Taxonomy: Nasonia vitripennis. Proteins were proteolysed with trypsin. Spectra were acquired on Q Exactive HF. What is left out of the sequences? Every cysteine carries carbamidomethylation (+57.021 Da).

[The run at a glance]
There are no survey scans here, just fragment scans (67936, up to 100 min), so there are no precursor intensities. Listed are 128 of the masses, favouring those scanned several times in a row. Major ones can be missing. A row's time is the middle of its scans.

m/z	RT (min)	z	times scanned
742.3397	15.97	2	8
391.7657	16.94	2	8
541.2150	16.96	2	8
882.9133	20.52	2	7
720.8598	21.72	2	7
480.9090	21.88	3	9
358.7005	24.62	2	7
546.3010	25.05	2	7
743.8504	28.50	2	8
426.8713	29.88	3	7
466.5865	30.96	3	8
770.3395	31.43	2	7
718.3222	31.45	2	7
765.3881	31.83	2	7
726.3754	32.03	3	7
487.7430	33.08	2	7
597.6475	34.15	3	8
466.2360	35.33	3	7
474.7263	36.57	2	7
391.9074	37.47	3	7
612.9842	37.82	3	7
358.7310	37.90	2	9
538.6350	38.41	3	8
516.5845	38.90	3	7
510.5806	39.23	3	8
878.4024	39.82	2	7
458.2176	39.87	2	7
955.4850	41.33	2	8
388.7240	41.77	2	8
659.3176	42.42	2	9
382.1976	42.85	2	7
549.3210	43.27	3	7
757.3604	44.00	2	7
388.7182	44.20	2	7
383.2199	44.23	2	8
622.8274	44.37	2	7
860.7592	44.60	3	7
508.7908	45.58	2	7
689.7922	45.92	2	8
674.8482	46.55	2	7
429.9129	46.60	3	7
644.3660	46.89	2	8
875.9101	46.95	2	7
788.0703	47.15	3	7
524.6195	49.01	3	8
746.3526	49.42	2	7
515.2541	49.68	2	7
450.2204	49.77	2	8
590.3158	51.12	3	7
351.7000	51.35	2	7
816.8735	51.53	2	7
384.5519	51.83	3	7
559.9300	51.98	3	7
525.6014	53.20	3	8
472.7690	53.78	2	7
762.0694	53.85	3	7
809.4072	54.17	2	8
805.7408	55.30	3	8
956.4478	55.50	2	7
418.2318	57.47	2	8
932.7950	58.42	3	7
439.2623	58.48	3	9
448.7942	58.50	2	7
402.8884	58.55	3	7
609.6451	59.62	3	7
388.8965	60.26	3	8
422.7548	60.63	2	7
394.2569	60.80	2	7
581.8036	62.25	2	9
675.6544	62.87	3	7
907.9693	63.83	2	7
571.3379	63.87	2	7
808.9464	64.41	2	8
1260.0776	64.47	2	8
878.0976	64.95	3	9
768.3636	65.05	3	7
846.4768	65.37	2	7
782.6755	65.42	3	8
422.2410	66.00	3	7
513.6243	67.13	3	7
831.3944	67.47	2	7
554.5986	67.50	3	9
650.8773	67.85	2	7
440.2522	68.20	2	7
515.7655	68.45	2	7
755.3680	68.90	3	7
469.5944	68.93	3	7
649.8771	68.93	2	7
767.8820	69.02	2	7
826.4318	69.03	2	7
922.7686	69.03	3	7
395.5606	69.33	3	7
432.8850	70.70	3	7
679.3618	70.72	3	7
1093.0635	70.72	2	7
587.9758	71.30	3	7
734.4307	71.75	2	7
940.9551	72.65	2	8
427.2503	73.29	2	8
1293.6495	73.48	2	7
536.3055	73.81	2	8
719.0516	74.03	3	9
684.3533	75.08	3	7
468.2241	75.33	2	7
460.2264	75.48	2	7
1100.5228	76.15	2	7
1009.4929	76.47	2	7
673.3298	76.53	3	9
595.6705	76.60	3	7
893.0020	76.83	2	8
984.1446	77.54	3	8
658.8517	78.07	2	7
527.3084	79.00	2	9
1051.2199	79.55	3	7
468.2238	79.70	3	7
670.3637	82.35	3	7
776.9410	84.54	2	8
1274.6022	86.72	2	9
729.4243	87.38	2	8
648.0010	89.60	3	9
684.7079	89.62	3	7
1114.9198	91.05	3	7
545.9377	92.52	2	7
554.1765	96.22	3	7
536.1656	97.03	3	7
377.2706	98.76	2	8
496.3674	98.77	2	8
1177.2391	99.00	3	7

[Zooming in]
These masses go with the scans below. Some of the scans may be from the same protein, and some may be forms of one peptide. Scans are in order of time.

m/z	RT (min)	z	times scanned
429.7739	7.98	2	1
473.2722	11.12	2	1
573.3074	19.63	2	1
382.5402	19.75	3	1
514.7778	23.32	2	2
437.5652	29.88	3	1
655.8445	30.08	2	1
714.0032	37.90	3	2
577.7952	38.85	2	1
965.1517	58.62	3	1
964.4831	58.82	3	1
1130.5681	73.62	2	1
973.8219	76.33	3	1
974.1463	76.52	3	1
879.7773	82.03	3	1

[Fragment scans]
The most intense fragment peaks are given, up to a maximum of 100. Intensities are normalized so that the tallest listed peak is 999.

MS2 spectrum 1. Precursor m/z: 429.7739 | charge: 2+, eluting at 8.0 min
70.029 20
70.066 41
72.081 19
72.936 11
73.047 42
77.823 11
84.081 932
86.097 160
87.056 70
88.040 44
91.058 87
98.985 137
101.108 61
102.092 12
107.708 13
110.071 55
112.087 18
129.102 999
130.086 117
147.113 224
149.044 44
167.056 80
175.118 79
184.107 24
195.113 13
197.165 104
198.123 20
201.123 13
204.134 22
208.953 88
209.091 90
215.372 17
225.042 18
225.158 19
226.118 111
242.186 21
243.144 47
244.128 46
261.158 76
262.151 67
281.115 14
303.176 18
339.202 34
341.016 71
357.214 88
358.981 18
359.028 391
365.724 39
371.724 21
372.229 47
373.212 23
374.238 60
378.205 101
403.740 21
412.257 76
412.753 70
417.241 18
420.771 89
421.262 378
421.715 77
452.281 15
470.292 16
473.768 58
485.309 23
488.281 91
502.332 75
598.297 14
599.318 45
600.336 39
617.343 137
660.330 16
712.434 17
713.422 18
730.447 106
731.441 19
Match: KLDKLNK, secure
From: Microtubule-actin cross-linking factor 1 (A0A7M7Q4I4)
Peaks accounted for:
imm(K-17) 84.081
imm(L/I) 86.097
imm(N) 87.056
imm(D) 88.040
a1 101.108
y1-18 129.102
y1-17 130.086
y1 147.113
b2-17 225.158
b2 242.186
y2-18 243.144
y2-17 244.128
y2 261.158
b3-18 339.202
b3 357.214
y6^2 365.724
y3 374.238
prec-18^2 420.771
prec-17^2 421.262
b4 485.309
y4 502.332
y5-17 600.336
b6 712.434
y6-17 713.422
y6 730.447

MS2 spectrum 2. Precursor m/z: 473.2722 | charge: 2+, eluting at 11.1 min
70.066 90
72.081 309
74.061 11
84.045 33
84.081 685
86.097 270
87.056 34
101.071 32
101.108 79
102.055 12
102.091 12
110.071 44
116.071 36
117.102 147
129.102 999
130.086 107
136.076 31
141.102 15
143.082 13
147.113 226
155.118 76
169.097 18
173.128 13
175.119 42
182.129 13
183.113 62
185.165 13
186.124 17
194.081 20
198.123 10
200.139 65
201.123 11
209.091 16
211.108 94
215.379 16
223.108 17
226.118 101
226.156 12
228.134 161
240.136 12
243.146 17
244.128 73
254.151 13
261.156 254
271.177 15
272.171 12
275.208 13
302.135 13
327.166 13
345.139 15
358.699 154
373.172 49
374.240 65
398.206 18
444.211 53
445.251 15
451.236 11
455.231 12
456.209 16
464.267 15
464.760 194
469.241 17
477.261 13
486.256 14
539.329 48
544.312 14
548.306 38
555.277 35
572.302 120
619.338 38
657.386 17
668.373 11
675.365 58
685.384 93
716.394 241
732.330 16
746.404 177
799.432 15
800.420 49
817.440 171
Match: KAASDVINK, secure
From: Microtubule-actin cross-linking factor 1 (A0A7M7Q4I4)
Peaks accounted for:
imm(V) 72.081
imm(K-17) 84.081
imm(L/I) 86.097
imm(N) 87.056
a1 101.108
y1-18 129.102
y1-17 130.086
internal-AA 143.082
y1 147.113
b2-18 182.129
b2-17 183.113
b2 200.139
internal-IN 228.134
y2-18 243.146
y2-17 244.128
b3-17 254.151
y2 261.156
b3 271.177
internal-SDV 302.135
internal-AASD 345.139
internal-ASDV 373.172
y3 374.240
b5-17 456.209
prec-18^2 464.267
prec-17^2 464.760
a6 544.312
b6-17 555.277
b6 572.302
y6 675.365
b7 685.384
y7 746.404
b8 799.432
y8-17 800.420
y8 817.440

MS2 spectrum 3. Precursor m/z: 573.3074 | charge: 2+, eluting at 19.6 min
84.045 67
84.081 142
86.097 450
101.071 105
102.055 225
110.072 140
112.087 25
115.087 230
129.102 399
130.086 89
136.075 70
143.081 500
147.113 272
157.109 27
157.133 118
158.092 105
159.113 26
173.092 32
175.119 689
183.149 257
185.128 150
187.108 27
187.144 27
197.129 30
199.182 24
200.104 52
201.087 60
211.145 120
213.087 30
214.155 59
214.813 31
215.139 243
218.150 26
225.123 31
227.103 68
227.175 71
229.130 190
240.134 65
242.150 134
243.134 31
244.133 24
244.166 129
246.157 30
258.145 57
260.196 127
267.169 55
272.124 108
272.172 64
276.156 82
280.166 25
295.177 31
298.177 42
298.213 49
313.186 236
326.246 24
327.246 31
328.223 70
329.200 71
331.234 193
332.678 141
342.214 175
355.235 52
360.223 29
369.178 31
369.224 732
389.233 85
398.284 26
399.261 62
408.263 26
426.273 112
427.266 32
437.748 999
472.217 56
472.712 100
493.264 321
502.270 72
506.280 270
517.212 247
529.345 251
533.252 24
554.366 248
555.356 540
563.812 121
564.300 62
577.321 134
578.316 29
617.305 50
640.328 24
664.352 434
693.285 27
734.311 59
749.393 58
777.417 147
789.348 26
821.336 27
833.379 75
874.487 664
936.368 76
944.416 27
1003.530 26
Match: AAEPISAHPPR, secure
From: Microtubule-actin cross-linking factor 1 (A0A7M7Q4I4)
Peaks accounted for:
imm(E-18) 84.045
imm(L/I) 86.097
imm(E) 102.055
imm(H) 110.072
imm(R-17) 112.087
a2 115.087
b2 143.081
y1-18 157.109
y1-17 158.092
internal-AE-28 173.092
y1 175.119
internal-PI-28 183.149
internal-AE 201.087
internal-PI 211.145
internal-EP 227.103
b3 272.124
y2 272.172
internal-PIS-18 280.166
internal-PIS 298.177
y6^2 332.678
b4 369.178
y3 369.224
y8^2 437.748
y9-18^2 493.264
y9^2 502.270
y4 506.280
prec-18^2 564.300
y5 577.321
b7 640.328
y6 664.352
y8 874.487
y9 1003.530

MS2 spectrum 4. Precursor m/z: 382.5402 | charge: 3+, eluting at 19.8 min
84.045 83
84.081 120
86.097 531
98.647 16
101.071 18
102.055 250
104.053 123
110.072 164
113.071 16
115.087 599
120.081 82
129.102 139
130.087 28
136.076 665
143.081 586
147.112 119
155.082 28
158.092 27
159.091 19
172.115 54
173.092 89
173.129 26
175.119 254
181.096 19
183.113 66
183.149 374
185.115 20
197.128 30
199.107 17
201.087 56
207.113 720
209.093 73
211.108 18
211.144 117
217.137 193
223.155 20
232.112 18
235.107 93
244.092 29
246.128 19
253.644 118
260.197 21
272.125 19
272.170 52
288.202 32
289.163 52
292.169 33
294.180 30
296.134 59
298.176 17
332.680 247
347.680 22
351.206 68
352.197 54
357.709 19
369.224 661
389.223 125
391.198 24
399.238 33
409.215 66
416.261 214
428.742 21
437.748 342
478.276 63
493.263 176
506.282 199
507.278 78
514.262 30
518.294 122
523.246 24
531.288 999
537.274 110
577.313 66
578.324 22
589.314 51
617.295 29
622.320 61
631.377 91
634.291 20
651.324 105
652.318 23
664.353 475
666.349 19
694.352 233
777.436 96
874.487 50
The same neutral mass as scan 3, in a different charge state and at about the same time. Recurring here: scan 3's y2, y3, y4, y5, y6, y6^2, y8 and y8^2.
Match: AAEPISAHPPR, secure
From: Microtubule-actin cross-linking factor 1 (A0A7M7Q4I4)
Peaks accounted for:
imm(E-18) 84.045
imm(L/I) 86.097
imm(E) 102.055
imm(H) 110.072
a2 115.087
b2 143.081
y1-17 158.092
internal-AE-28 173.092
y1 175.119
internal-PI-28 183.149
y3^2 185.115
internal-AE 201.087
internal-PI 211.144
y4^2 253.644
b3 272.125
y2 272.170
y5^2 289.163
y8^3 292.169
internal-SAH 296.134
internal-PIS 298.176
y6^2 332.680
y3-17 352.197
y3 369.224
y7^2 389.223
y8-18^2 428.742
y8^2 437.748
y9-18^2 493.263
y4 506.282
y5 577.313
b7-18 622.320
y6 664.353
y7 777.436
y8 874.487

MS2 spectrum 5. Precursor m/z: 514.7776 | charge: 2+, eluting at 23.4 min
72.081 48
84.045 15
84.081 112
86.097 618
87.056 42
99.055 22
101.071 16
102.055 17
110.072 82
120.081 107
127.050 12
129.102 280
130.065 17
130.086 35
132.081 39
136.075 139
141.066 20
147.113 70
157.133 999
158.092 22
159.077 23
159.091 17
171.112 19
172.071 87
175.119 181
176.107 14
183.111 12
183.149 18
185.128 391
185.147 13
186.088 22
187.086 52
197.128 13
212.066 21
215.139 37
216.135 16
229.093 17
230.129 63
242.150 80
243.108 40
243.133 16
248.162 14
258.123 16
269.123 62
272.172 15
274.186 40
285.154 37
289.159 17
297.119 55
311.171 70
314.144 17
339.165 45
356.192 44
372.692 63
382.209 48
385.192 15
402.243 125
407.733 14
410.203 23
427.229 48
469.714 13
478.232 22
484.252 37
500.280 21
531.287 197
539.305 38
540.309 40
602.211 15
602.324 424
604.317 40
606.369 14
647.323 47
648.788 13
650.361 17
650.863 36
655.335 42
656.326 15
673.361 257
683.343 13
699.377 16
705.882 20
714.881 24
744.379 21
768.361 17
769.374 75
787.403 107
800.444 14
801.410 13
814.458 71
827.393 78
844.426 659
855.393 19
Match: ALGNAAEQVR, secure
From: Microtubule-actin cross-linking factor 1 (A0A7M7Q4I4)
Peaks accounted for:
imm(V) 72.081
imm(E-18) 84.045
imm(L/I) 86.097
imm(N) 87.056
imm(Q) 101.071
imm(E) 102.055
a2 157.133
y1-17 158.092
internal-LG 171.112
internal-GN 172.071
y1 175.119
b2 185.128
internal-NA 186.088
b3 242.150
internal-GNA 243.108
y2 274.186
internal-LGN 285.154
internal-GNAA 314.144
b4-17 339.165
b4 356.192
y3 402.243
b5-17 410.203
b5 427.229
y4 531.287
y5 602.324
y6 673.361
y7 787.403
y8-17 827.393
y8 844.426

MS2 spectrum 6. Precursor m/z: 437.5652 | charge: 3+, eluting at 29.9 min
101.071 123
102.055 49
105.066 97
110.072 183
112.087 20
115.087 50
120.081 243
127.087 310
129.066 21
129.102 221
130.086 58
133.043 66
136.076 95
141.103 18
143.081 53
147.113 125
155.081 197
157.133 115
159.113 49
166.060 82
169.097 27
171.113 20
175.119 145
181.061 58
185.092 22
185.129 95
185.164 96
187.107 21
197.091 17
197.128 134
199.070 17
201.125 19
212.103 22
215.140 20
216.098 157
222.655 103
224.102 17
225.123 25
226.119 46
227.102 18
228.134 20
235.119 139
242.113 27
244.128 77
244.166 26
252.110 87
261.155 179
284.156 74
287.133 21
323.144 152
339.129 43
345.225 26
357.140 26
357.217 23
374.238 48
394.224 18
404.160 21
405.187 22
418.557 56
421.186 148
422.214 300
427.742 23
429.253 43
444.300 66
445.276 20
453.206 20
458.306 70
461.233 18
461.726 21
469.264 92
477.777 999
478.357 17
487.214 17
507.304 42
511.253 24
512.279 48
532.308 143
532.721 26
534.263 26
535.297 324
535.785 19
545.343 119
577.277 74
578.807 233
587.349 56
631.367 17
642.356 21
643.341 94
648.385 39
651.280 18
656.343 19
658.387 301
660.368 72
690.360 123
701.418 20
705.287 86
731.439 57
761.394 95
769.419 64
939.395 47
Match: GPSDPALNDIRR, secure
From: Microtubule-actin cross-linking factor 1 (A0A7M7Q4I4)
Peaks accounted for:
imm(R-17) 112.087
a2 127.087
b2 155.081
y1 175.119
y3^2 222.655
b3-18 224.102
b3 242.113
b4-18 339.129
b4 357.140
y11^3 418.557
y7^2 429.253
y3 444.300
y8-17^2 469.264
y8^2 477.777
internal-PALND 511.253
y10^2 578.807
y5-17 656.343
Likely co-fragmented peptide: NHAVIIQSAINK [z=3] - y1 147.113, b2 252.110, y2 261.155, b3 323.144, y3 374.238, b4 422.214, y4 445.276, y5 532.308, b5 535.297, b6 648.385, y6 660.368

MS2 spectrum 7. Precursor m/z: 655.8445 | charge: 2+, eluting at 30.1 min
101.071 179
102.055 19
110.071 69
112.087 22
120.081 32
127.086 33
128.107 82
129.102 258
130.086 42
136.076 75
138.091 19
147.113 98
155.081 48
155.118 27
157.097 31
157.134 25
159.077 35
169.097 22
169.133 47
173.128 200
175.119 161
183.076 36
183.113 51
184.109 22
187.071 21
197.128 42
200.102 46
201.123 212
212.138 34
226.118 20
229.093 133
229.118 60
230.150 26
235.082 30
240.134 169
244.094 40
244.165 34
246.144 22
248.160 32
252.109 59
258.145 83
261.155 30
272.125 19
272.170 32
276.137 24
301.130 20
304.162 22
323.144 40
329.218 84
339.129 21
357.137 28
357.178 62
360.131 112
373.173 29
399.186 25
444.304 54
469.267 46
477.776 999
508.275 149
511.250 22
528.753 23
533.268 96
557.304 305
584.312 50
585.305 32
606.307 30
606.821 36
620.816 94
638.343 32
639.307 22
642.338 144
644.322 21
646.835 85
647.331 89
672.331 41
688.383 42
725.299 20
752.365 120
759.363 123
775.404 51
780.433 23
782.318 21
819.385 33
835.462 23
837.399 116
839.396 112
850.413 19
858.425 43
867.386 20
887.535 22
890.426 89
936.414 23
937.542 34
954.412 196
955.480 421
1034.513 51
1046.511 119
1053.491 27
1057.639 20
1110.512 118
Same neutral mass as scan 6, in a different charge state and at about the same time. Shared peaks include that scan's b2, b4, y1, y3 and y8^2.
Match: GPSDPALNDIRR, probable
From: Microtubule-actin cross-linking factor 1 (A0A7M7Q4I4)
Peaks accounted for:
imm(R-17) 112.087
a2 127.086
b2 155.081
y1 175.119
b4-18 339.129
b4 357.137
y3 444.304
y8-17^2 469.267
y8^2 477.776
internal-PALND 511.250
prec-18^2 646.835
prec-17^2 647.331
b8 752.365
b9 867.386
Likely co-fragmented peptide: VTGVDSPM(+15.99)PYTK [z=2] - y1 147.113, b2 201.123, y2 248.160, b3 258.145, y4 508.275, y7 839.396, y9 1053.491, y10 1110.512

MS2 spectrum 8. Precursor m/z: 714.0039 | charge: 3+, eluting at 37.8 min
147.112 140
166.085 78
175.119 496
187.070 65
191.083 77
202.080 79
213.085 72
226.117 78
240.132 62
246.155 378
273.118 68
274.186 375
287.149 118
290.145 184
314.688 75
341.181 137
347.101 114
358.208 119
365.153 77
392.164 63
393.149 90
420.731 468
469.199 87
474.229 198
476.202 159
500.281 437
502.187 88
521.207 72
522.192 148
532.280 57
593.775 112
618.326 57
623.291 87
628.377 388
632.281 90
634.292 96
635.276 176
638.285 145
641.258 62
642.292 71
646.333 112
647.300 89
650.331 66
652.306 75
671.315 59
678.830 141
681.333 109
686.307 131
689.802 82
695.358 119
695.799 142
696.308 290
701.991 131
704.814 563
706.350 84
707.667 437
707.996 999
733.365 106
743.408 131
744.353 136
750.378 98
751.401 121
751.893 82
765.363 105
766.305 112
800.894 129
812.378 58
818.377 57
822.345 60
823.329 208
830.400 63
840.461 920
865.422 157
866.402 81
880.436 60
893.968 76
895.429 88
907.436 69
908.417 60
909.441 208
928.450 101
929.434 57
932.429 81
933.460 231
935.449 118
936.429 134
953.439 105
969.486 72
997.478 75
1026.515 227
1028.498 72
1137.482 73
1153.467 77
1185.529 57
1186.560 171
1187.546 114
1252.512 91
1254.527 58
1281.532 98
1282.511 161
Match: QSGHELMGLCGEPDKPEVR via the M+1 peak, secure
From: Microtubule-actin cross-linking factor 1 (A0A7M7Q4I4)
Peaks accounted for:
y1 175.119
internal-GE 187.070
internal-PD 213.085
b3 273.118
y2 274.186
y5^2 314.688
internal-PDK 341.181
internal-CGE 347.101
b4-18 392.164
b4-17 393.149
y7^2 420.731
y4 500.281
b5-18 521.207
b5-17 522.192
y10^2 593.775
y5 628.377
b6-18 634.292
b6-17 635.276
y11^2 650.331
b6 652.306
y12^2 678.830
b13-18^2 689.802
prec-18^3 707.667
prec-17^3 707.996
y6 743.408
y13^2 744.353
b7-17 766.305
y14^2 800.894
b8-18 822.345
b8-17 823.329
y7 840.461
y15^2 865.422
b9-18 935.449
b9-17 936.429
b9 953.439
y8 969.486
y18-17^2 997.478
y9 1026.515
b11-17 1153.467
y10 1186.560
b12-18 1281.532
b12-17 1282.511

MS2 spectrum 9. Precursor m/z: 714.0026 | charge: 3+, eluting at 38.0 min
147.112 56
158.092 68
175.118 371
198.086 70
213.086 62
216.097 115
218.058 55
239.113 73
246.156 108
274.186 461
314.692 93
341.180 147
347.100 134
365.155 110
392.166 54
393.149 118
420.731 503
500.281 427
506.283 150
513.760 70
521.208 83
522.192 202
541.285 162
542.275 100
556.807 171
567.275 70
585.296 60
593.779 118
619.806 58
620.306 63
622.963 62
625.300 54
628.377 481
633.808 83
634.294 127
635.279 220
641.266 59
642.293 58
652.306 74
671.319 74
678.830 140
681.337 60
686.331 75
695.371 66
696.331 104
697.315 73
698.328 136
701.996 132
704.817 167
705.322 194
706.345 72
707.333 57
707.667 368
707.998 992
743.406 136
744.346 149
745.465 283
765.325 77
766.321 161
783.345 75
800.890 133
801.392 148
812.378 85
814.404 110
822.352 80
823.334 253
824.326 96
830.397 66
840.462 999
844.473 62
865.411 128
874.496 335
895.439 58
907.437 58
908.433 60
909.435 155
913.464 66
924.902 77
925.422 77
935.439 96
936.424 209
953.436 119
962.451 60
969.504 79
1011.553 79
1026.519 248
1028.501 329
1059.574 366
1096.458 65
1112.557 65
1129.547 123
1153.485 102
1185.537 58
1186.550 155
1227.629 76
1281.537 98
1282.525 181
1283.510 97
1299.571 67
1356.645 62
Match: QSGHELMGLCGEPDKPEVR via the M+1 peak, secure
From: Microtubule-actin cross-linking factor 1 (A0A7M7Q4I4)
Peaks accounted for:
y1-17 158.092
y1 175.118
b2-18 198.086
internal-PD 213.086
b2 216.097
internal-CG 218.058
y2 274.186
y5^2 314.692
internal-PDK 341.180
internal-CGE 347.100
b4-18 392.166
b4-17 393.149
y7^2 420.731
y4 500.281
y9^2 513.760
b5-18 521.208
b5-17 522.192
internal-PDKPE 567.275
y10^2 593.779
y16^3 622.963
y5 628.377
b6-18 634.294
b6-17 635.279
b12-18^2 641.266
b6 652.306
y12^2 678.830
prec-18^3 707.667
prec-17^3 707.998
y6 743.406
y13^2 744.346
b7-18 765.325
b7-17 766.321
b7 783.345
y14^2 800.890
y14^2 13C 801.392
b8-18 822.352
b8-17 823.334
y7 840.462
y15^2 865.411
b17-17^2 924.902
y16-17^2 925.422
b9-18 935.439
b9-17 936.424
b9 953.436
y17^2 962.451
y8 969.504
y9 1026.519
b10-17 1096.458
b11-17 1153.485
y10 1186.550
b12-18 1281.537
b12-17 1282.525
y12 1356.645

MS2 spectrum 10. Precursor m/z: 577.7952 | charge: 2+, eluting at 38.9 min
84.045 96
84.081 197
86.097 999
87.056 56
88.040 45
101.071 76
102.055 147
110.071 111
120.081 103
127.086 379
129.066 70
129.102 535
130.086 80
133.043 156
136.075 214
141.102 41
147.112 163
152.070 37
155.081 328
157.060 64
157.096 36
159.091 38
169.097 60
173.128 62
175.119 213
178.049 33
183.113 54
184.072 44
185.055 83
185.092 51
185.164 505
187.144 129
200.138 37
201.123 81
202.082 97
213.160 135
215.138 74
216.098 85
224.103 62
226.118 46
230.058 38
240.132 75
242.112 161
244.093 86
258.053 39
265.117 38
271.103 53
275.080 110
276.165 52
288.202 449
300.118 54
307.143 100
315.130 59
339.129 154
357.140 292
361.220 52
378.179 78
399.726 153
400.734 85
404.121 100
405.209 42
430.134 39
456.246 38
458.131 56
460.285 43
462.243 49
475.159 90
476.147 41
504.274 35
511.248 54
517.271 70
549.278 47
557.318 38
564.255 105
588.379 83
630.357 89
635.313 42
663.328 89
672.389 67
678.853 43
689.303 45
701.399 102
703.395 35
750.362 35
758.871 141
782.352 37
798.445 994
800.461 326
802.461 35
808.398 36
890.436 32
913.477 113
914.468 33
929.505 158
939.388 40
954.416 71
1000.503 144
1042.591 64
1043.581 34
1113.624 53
Compared with scan 6, this peptide measures about 156.10 Da lighter. The peaks in common include that scan's b2, b3, b4 and y1. Moved by the same mass, divided by the ion's charge: that scan's y3 to 288.202 (y2 here), y8^2 to 399.726 (y7^2 here).
Match: GPSDPALNDIR, secure
From: Microtubule-actin cross-linking factor 1 (A0A7M7Q4I4)
Peaks accounted for:
imm(L/I) 86.097
imm(N) 87.056
imm(D) 88.040
a2 127.086
internal-PA-28 141.102
b2 155.081
internal-PS-28 157.096
internal-PA 169.097
y1 175.119
internal-PS 185.092
b3-18 224.103
b3 242.112
y2 288.202
internal-PSD 300.118
b4-18 339.129
b4 357.140
y7^2 399.726
internal-LNDI 456.246
internal-PALND 511.248
y4 517.271
y10^2 549.278
y5 630.357
y6 701.399
y7 798.445
y8 913.477
y9 1000.503
Likely co-fragmented peptide: IVCNEAIEPDKVSVR [z=3] - b2 213.160, y3 361.220, y4 460.285, y5 588.379, y7 800.461, y8 929.505, y9 1042.591, y10 1113.624

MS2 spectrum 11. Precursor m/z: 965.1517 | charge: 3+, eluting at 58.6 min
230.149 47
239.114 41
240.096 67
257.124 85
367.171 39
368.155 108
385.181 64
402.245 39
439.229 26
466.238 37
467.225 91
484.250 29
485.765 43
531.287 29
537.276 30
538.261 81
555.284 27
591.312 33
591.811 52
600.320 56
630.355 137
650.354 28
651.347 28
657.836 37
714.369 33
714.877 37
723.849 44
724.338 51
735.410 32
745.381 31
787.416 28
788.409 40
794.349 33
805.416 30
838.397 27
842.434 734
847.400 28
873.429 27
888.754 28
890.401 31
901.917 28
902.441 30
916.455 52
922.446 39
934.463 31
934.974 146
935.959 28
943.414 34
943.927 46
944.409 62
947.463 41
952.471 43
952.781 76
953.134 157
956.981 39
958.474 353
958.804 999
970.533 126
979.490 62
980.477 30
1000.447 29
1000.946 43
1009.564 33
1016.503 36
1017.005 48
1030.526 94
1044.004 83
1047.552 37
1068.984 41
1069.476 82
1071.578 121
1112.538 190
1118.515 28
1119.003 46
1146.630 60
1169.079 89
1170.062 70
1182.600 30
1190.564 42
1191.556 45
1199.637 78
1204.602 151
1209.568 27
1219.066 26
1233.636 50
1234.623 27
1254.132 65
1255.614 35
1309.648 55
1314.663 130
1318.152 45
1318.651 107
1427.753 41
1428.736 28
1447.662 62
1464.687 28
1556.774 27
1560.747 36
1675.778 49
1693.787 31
Match: QQQVALHEICQEIDQTKPDVEQVR via the M+2 peak, secure
From: Microtubule-actin cross-linking factor 1 (A0A7M7Q4I4)
Peaks accounted for:
internal-TK 230.149
b2-18 239.114
b2-17 240.096
b2 257.124
b3-18 367.171
b3-17 368.155
b3 385.181
y3 402.245
b4-18 466.238
b4-17 467.225
b4 484.250
y8^2 485.765
y4 531.287
b5-18 537.276
b5-17 538.261
b5 555.284
y10-18^2 591.312
y10-17^2 591.811
y10^2 600.320
y5 630.355
b6-18 650.354
b6-17 651.347
y11^2 657.836
y12^2 714.369
y12^2 13C 714.877
b12-18^2 723.849
b12-17^2 724.338
y6 745.381
b7-18 787.416
b7-17 788.409
b7 805.416
b14-17^2 838.397
y7 842.434
b15-18^2 901.917
b8-18 916.455
b8 934.463
prec-18^3 958.474
prec-17^3 958.804
y8 970.533
y16^2 979.490
b17-18^2 1016.503
b17-17^2 1017.005
b9-17 1030.526
y17^2 1044.004
b9 1047.552
y9 1071.578
y18^2 1112.538
y19^2 1169.079
y10-17 1182.600
b10-17 1190.564
y10 1199.637
y20^2 1204.602
y21^2 1254.132
b22^2 1309.648
y11 1314.663
y22^2 1318.152
y22^2 13C 1318.651
y12 1427.753
b12-17 1447.662
b12 1464.687
y13 1556.774
b13-17 1560.747
b14-17 1675.778

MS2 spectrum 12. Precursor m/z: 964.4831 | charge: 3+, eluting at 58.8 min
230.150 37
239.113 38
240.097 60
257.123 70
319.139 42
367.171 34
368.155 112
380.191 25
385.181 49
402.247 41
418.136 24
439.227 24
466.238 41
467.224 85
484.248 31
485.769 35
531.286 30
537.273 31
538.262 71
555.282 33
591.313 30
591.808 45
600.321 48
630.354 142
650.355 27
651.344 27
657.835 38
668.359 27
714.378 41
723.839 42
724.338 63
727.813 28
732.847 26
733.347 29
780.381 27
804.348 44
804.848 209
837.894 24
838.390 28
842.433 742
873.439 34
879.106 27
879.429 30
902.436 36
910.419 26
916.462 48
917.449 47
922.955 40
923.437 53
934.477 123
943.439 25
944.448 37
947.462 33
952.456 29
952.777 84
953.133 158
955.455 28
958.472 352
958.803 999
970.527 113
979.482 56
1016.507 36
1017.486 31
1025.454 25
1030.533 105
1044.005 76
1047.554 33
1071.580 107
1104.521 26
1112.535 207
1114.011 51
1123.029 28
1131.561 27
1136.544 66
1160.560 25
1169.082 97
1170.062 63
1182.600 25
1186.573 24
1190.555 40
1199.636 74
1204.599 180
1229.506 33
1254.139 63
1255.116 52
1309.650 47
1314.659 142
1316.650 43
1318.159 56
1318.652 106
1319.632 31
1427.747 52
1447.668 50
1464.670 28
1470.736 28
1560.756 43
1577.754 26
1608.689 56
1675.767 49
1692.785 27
Match: QQQVALHEICQEIDQTKPDVEQVR, secure
From: Microtubule-actin cross-linking factor 1 (A0A7M7Q4I4)
Peaks accounted for:
internal-TK 230.150
b2-18 239.113
b2-17 240.097
b2 257.123
b3-18 367.171
b3-17 368.155
internal-LHE 380.191
b3 385.181
y3 402.247
internal-CQE 418.136
b4-18 466.238
b4-17 467.224
b4 484.248
y8^2 485.769
y4 531.286
b5-18 537.273
b5-17 538.262
b5 555.282
y10-18^2 591.313
y10-17^2 591.808
y10^2 600.321
y5 630.354
b6-18 650.355
b6-17 651.344
y11^2 657.835
y12^2 714.378
b12-18^2 723.839
b12-17^2 724.338
b12^2 732.847
b12^2 13C 733.347
b13-18^2 780.381
b14-18^2 837.894
b14-17^2 838.390
y7 842.433
y22^3 879.106
b8-18 916.462
b8-17 917.449
y15^2 922.955
b8 934.477
b16-18^2 952.456
prec-18^3 958.472
prec-17^3 958.803
y8 970.527
y16^2 979.482
b17-18^2 1016.507
b9-17 1030.533
y17^2 1044.005
b9 1047.554
y9 1071.580
y18^2 1112.535
b19-17^2 1123.029
b19^2 1131.561
y19-17^2 1160.560
y19^2 1169.082
y10-17 1182.600
b10-17 1190.555
y10 1199.636
y20^2 1204.599
y21^2 1254.139
y11 1314.659
y22^2 1318.159
y22^2 13C 1318.652
y12 1427.747
b12-17 1447.668
b12 1464.670
b13-17 1560.756
b13 1577.754
b14-17 1675.767
b14 1692.785

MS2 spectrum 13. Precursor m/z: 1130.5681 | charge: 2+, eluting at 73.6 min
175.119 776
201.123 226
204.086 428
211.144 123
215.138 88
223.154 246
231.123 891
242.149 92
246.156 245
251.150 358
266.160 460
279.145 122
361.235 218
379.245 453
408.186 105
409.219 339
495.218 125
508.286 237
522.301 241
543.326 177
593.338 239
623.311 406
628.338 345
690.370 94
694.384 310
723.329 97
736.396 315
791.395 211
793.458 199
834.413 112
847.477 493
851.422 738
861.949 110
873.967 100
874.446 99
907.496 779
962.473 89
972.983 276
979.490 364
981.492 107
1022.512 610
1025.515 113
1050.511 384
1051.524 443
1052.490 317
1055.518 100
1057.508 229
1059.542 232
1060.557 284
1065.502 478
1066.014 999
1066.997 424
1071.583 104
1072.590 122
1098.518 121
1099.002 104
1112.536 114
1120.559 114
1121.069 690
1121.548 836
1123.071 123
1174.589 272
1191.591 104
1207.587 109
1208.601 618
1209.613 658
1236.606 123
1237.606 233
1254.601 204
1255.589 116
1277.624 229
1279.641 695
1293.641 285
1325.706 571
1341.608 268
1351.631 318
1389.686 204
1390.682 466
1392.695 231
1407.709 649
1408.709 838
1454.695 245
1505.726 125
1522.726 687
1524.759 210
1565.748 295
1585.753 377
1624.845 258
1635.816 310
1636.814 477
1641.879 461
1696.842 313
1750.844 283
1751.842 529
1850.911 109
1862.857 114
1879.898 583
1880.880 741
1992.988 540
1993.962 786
Match: KHIEDLDQAWDNVTALYAR via the M+2 peak, secure
From: Microtubule-actin cross-linking factor 1 (A0A7M7Q4I4)
Peaks accounted for:
y1 175.119
internal-VT 201.123
internal-HI-28 223.154
y2 246.156
internal-HI 251.150
b2 266.160
b3-18 361.235
b3 379.245
y3 409.219
internal-HIED 495.218
b4 508.286
y4 522.301
y5 593.338
b5 623.311
y6 694.384
b6 736.396
y7 793.458
b7-17 834.413
b7 851.422
y8 907.496
b8-17 962.473
b8 979.490
y9 1022.512
b9 1050.511
b9 13C 1051.524
y18^2 1065.502
prec-18^2 1120.559
prec-17^2 1121.069
y10-17 1191.591
y10 1208.601
y10 13C 1209.613
b10 1236.606
b10 13C 1237.606
y11 1279.641
b11 1351.631
y12-18 1389.686
y12-17 1390.682
y12 1407.709
y12 13C 1408.709
y13-17 1505.726
y13 1522.726
y14 1635.816
y14 13C 1636.814
y15 1750.844
y15 13C 1751.842
y16-17 1862.857
y16 1879.898
y17 1992.988

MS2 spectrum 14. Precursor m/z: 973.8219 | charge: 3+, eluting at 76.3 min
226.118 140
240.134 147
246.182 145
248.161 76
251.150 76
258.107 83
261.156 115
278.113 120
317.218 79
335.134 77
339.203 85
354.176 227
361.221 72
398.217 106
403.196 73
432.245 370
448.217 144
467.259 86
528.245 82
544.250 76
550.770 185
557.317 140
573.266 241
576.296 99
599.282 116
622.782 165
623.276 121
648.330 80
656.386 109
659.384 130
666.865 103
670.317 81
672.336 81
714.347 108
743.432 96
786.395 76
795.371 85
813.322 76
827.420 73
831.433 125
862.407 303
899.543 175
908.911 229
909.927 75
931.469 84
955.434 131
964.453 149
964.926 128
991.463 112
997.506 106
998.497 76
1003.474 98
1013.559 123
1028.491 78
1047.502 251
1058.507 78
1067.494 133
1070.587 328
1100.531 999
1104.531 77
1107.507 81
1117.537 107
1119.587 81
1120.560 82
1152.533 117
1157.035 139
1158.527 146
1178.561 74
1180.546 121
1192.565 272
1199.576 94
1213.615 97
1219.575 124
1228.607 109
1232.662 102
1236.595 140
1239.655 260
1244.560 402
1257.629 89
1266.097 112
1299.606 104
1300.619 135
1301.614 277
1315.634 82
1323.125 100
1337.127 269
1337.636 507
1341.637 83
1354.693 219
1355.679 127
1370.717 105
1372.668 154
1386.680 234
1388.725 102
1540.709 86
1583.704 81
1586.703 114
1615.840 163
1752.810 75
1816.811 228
Match: LRDQMEENAALAEDLAQREEAFAAVK via the M+1 peak, probable
From: Microtubule-actin cross-linking factor 1 (A0A7M7Q4I4)
Peaks accounted for:
y2 246.182
y3 317.218
b9^2 544.250
y12^2 666.865
b20^2 1157.035
b10 1158.527
b21^2 1192.565
b22^2 1266.097
b23^2 1301.614
b24^2 1337.127
b24^2 13C 1337.636
b25^2 1386.680
b14 1586.703
b16-18 1752.810

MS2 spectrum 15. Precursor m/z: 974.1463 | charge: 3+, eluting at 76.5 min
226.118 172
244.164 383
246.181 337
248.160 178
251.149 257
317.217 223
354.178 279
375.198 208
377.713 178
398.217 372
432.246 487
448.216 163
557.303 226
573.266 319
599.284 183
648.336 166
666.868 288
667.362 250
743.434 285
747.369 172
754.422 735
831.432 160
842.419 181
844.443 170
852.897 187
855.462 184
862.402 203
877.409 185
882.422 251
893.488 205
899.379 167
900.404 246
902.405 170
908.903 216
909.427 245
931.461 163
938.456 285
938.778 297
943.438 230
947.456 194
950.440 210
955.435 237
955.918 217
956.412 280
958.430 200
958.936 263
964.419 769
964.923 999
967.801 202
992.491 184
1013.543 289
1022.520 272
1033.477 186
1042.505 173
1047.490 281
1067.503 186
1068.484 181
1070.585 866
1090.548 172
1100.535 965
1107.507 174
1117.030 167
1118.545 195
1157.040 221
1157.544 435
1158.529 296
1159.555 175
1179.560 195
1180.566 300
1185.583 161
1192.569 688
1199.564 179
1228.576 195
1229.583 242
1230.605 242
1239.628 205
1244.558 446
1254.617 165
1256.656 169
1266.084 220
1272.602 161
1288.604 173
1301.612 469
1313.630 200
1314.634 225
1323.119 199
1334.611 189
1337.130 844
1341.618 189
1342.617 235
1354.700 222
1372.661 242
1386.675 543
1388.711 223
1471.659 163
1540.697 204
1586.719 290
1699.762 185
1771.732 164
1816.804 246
Match: LRDQMEENAALAEDLAQREEAFAAVK via the M+2 peak, favoured
From: Microtubule-actin cross-linking factor 1 (A0A7M7Q4I4), if the peptide is right
Peaks accounted for:
y2 246.181
y3 317.217
y12^2 666.868
b16-17^2 877.409
b7 902.405
prec-17^3 967.801
b20^2 1157.040
b20^2 13C 1157.544
b10 1158.529
b21^2 1192.569
b22^2 1266.084
b23^2 1301.612
b24^2 1337.130
b12 1342.617
b25^2 1386.675
b13 1471.659
b14 1586.719
b15 1699.762

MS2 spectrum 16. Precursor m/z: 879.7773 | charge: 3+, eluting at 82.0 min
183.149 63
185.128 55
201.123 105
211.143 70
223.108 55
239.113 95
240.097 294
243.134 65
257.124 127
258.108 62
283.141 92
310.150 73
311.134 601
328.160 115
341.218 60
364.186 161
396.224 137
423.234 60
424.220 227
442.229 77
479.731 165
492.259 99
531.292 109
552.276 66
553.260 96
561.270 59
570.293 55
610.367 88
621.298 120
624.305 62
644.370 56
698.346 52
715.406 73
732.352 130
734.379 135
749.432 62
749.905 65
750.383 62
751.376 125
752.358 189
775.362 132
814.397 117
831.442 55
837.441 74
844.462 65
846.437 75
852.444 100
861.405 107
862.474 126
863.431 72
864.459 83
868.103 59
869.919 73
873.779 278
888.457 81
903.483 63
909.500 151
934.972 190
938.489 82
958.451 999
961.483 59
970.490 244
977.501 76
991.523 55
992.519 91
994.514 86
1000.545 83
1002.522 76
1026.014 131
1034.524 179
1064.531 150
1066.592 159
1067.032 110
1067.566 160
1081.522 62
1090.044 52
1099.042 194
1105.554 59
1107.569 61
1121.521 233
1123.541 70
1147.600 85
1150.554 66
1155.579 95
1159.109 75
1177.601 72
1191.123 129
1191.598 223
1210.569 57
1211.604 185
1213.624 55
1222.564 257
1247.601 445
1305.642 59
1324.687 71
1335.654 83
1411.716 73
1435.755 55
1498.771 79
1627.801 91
Match: QQALEQALQESSLFSDKLEGM(+15.99)LR, secure
From: Microtubule-actin cross-linking factor 1 (A0A7M7Q4I4)
Peaks accounted for:
internal-AL 185.128
internal-SL 201.123
b2-18 239.113
b2-17 240.097
internal-LE 243.134
b2 257.124
internal-EQ 258.108
b3-18 310.150
b3-17 311.134
b3 328.160
b4-18 423.234
b4-17 424.220
internal-QALE 442.229
y4 492.259
b5-18 552.276
b5-17 553.260
b5 570.293
y5 621.298
b6 698.346
y6 734.379
b7-18 751.376
b7-17 752.358
y14^2 814.397
y7-18 844.462
y7 862.474
b8-18 864.459
y15-17^2 869.919
prec-18^3 873.779
y16^2 934.972
y17-64^2 938.489
y17-18^2 961.483
y17^2 970.490
y8 977.501
b9-18 992.519
y9-64 1000.545
y18-64^2 1002.522
y18-17^2 1026.014
y18^2 1034.524
y9 1064.531
y19-18^2 1090.044
y19^2 1099.042
y10-64 1147.600
y20^2 1155.579
y21^2 1191.123
y10 1211.604
y11 1324.687
y12 1411.716
y13 1498.771
y14 1627.801
Likely co-fragmented peptide: EAHAQFQASLSSAEADFQALGALDR [z=3] - y6 644.370, y7 715.406, y10 1105.554, y12 1305.642

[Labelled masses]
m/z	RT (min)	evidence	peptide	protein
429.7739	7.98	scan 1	KLDKLNK	Microtubule-actin cross-linking factor 1 (A0A7M7Q4I4)
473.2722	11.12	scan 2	KAASDVINK	Microtubule-actin cross-linking factor 1 (A0A7M7Q4I4)
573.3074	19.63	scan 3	AAEPISAHPPR	Microtubule-actin cross-linking factor 1 (A0A7M7Q4I4)
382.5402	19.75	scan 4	AAEPISAHPPR	Microtubule-actin cross-linking factor 1 (A0A7M7Q4I4)
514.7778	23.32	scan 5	ALGNAAEQVR	Microtubule-actin cross-linking factor 1 (A0A7M7Q4I4)
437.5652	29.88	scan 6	GPSDPALNDIRR	Microtubule-actin cross-linking factor 1 (A0A7M7Q4I4)
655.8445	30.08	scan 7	GPSDPALNDIRR	Microtubule-actin cross-linking factor 1 (A0A7M7Q4I4)
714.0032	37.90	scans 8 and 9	QSGHELMGLCGEPDKPEVR via the M+1 peak	Microtubule-actin cross-linking factor 1 (A0A7M7Q4I4)
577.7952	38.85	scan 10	GPSDPALNDIR	Microtubule-actin cross-linking factor 1 (A0A7M7Q4I4)
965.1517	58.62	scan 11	QQQVALHEICQEIDQTKPDVEQVR via the M+2 peak	Microtubule-actin cross-linking factor 1 (A0A7M7Q4I4)
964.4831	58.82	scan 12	QQQVALHEICQEIDQTKPDVEQVR	Microtubule-actin cross-linking factor 1 (A0A7M7Q4I4)
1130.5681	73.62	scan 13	KHIEDLDQAWDNVTALYAR via the M+2 peak	Microtubule-actin cross-linking factor 1 (A0A7M7Q4I4)
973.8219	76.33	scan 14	LRDQMEENAALAEDLAQREEAFAAVK via the M+1 peak	Microtubule-actin cross-linking factor 1 (A0A7M7Q4I4)
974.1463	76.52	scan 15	LRDQMEENAALAEDLAQREEAFAAVK via the M+2 peak (uncertain)	Microtubule-actin cross-linking factor 1 (A0A7M7Q4I4), if the peptide is right
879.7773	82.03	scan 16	QQALEQALQESSLFSDKLEGM(+15.99)LR	Microtubule-actin cross-linking factor 1 (A0A7M7Q4I4)

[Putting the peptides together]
- Scans 1, 2, 3, 4, 5, 6, 7, 8, 9, 10, 11, 12, 13, 14 and 16: 11 peptides of Microtubule-actin cross-linking factor 1 (A0A7M7Q4I4). These scans cover residues 6546-6624, 6629-6647 and 6706-6767 of its 8240 residues. Scan 15 may belong here too.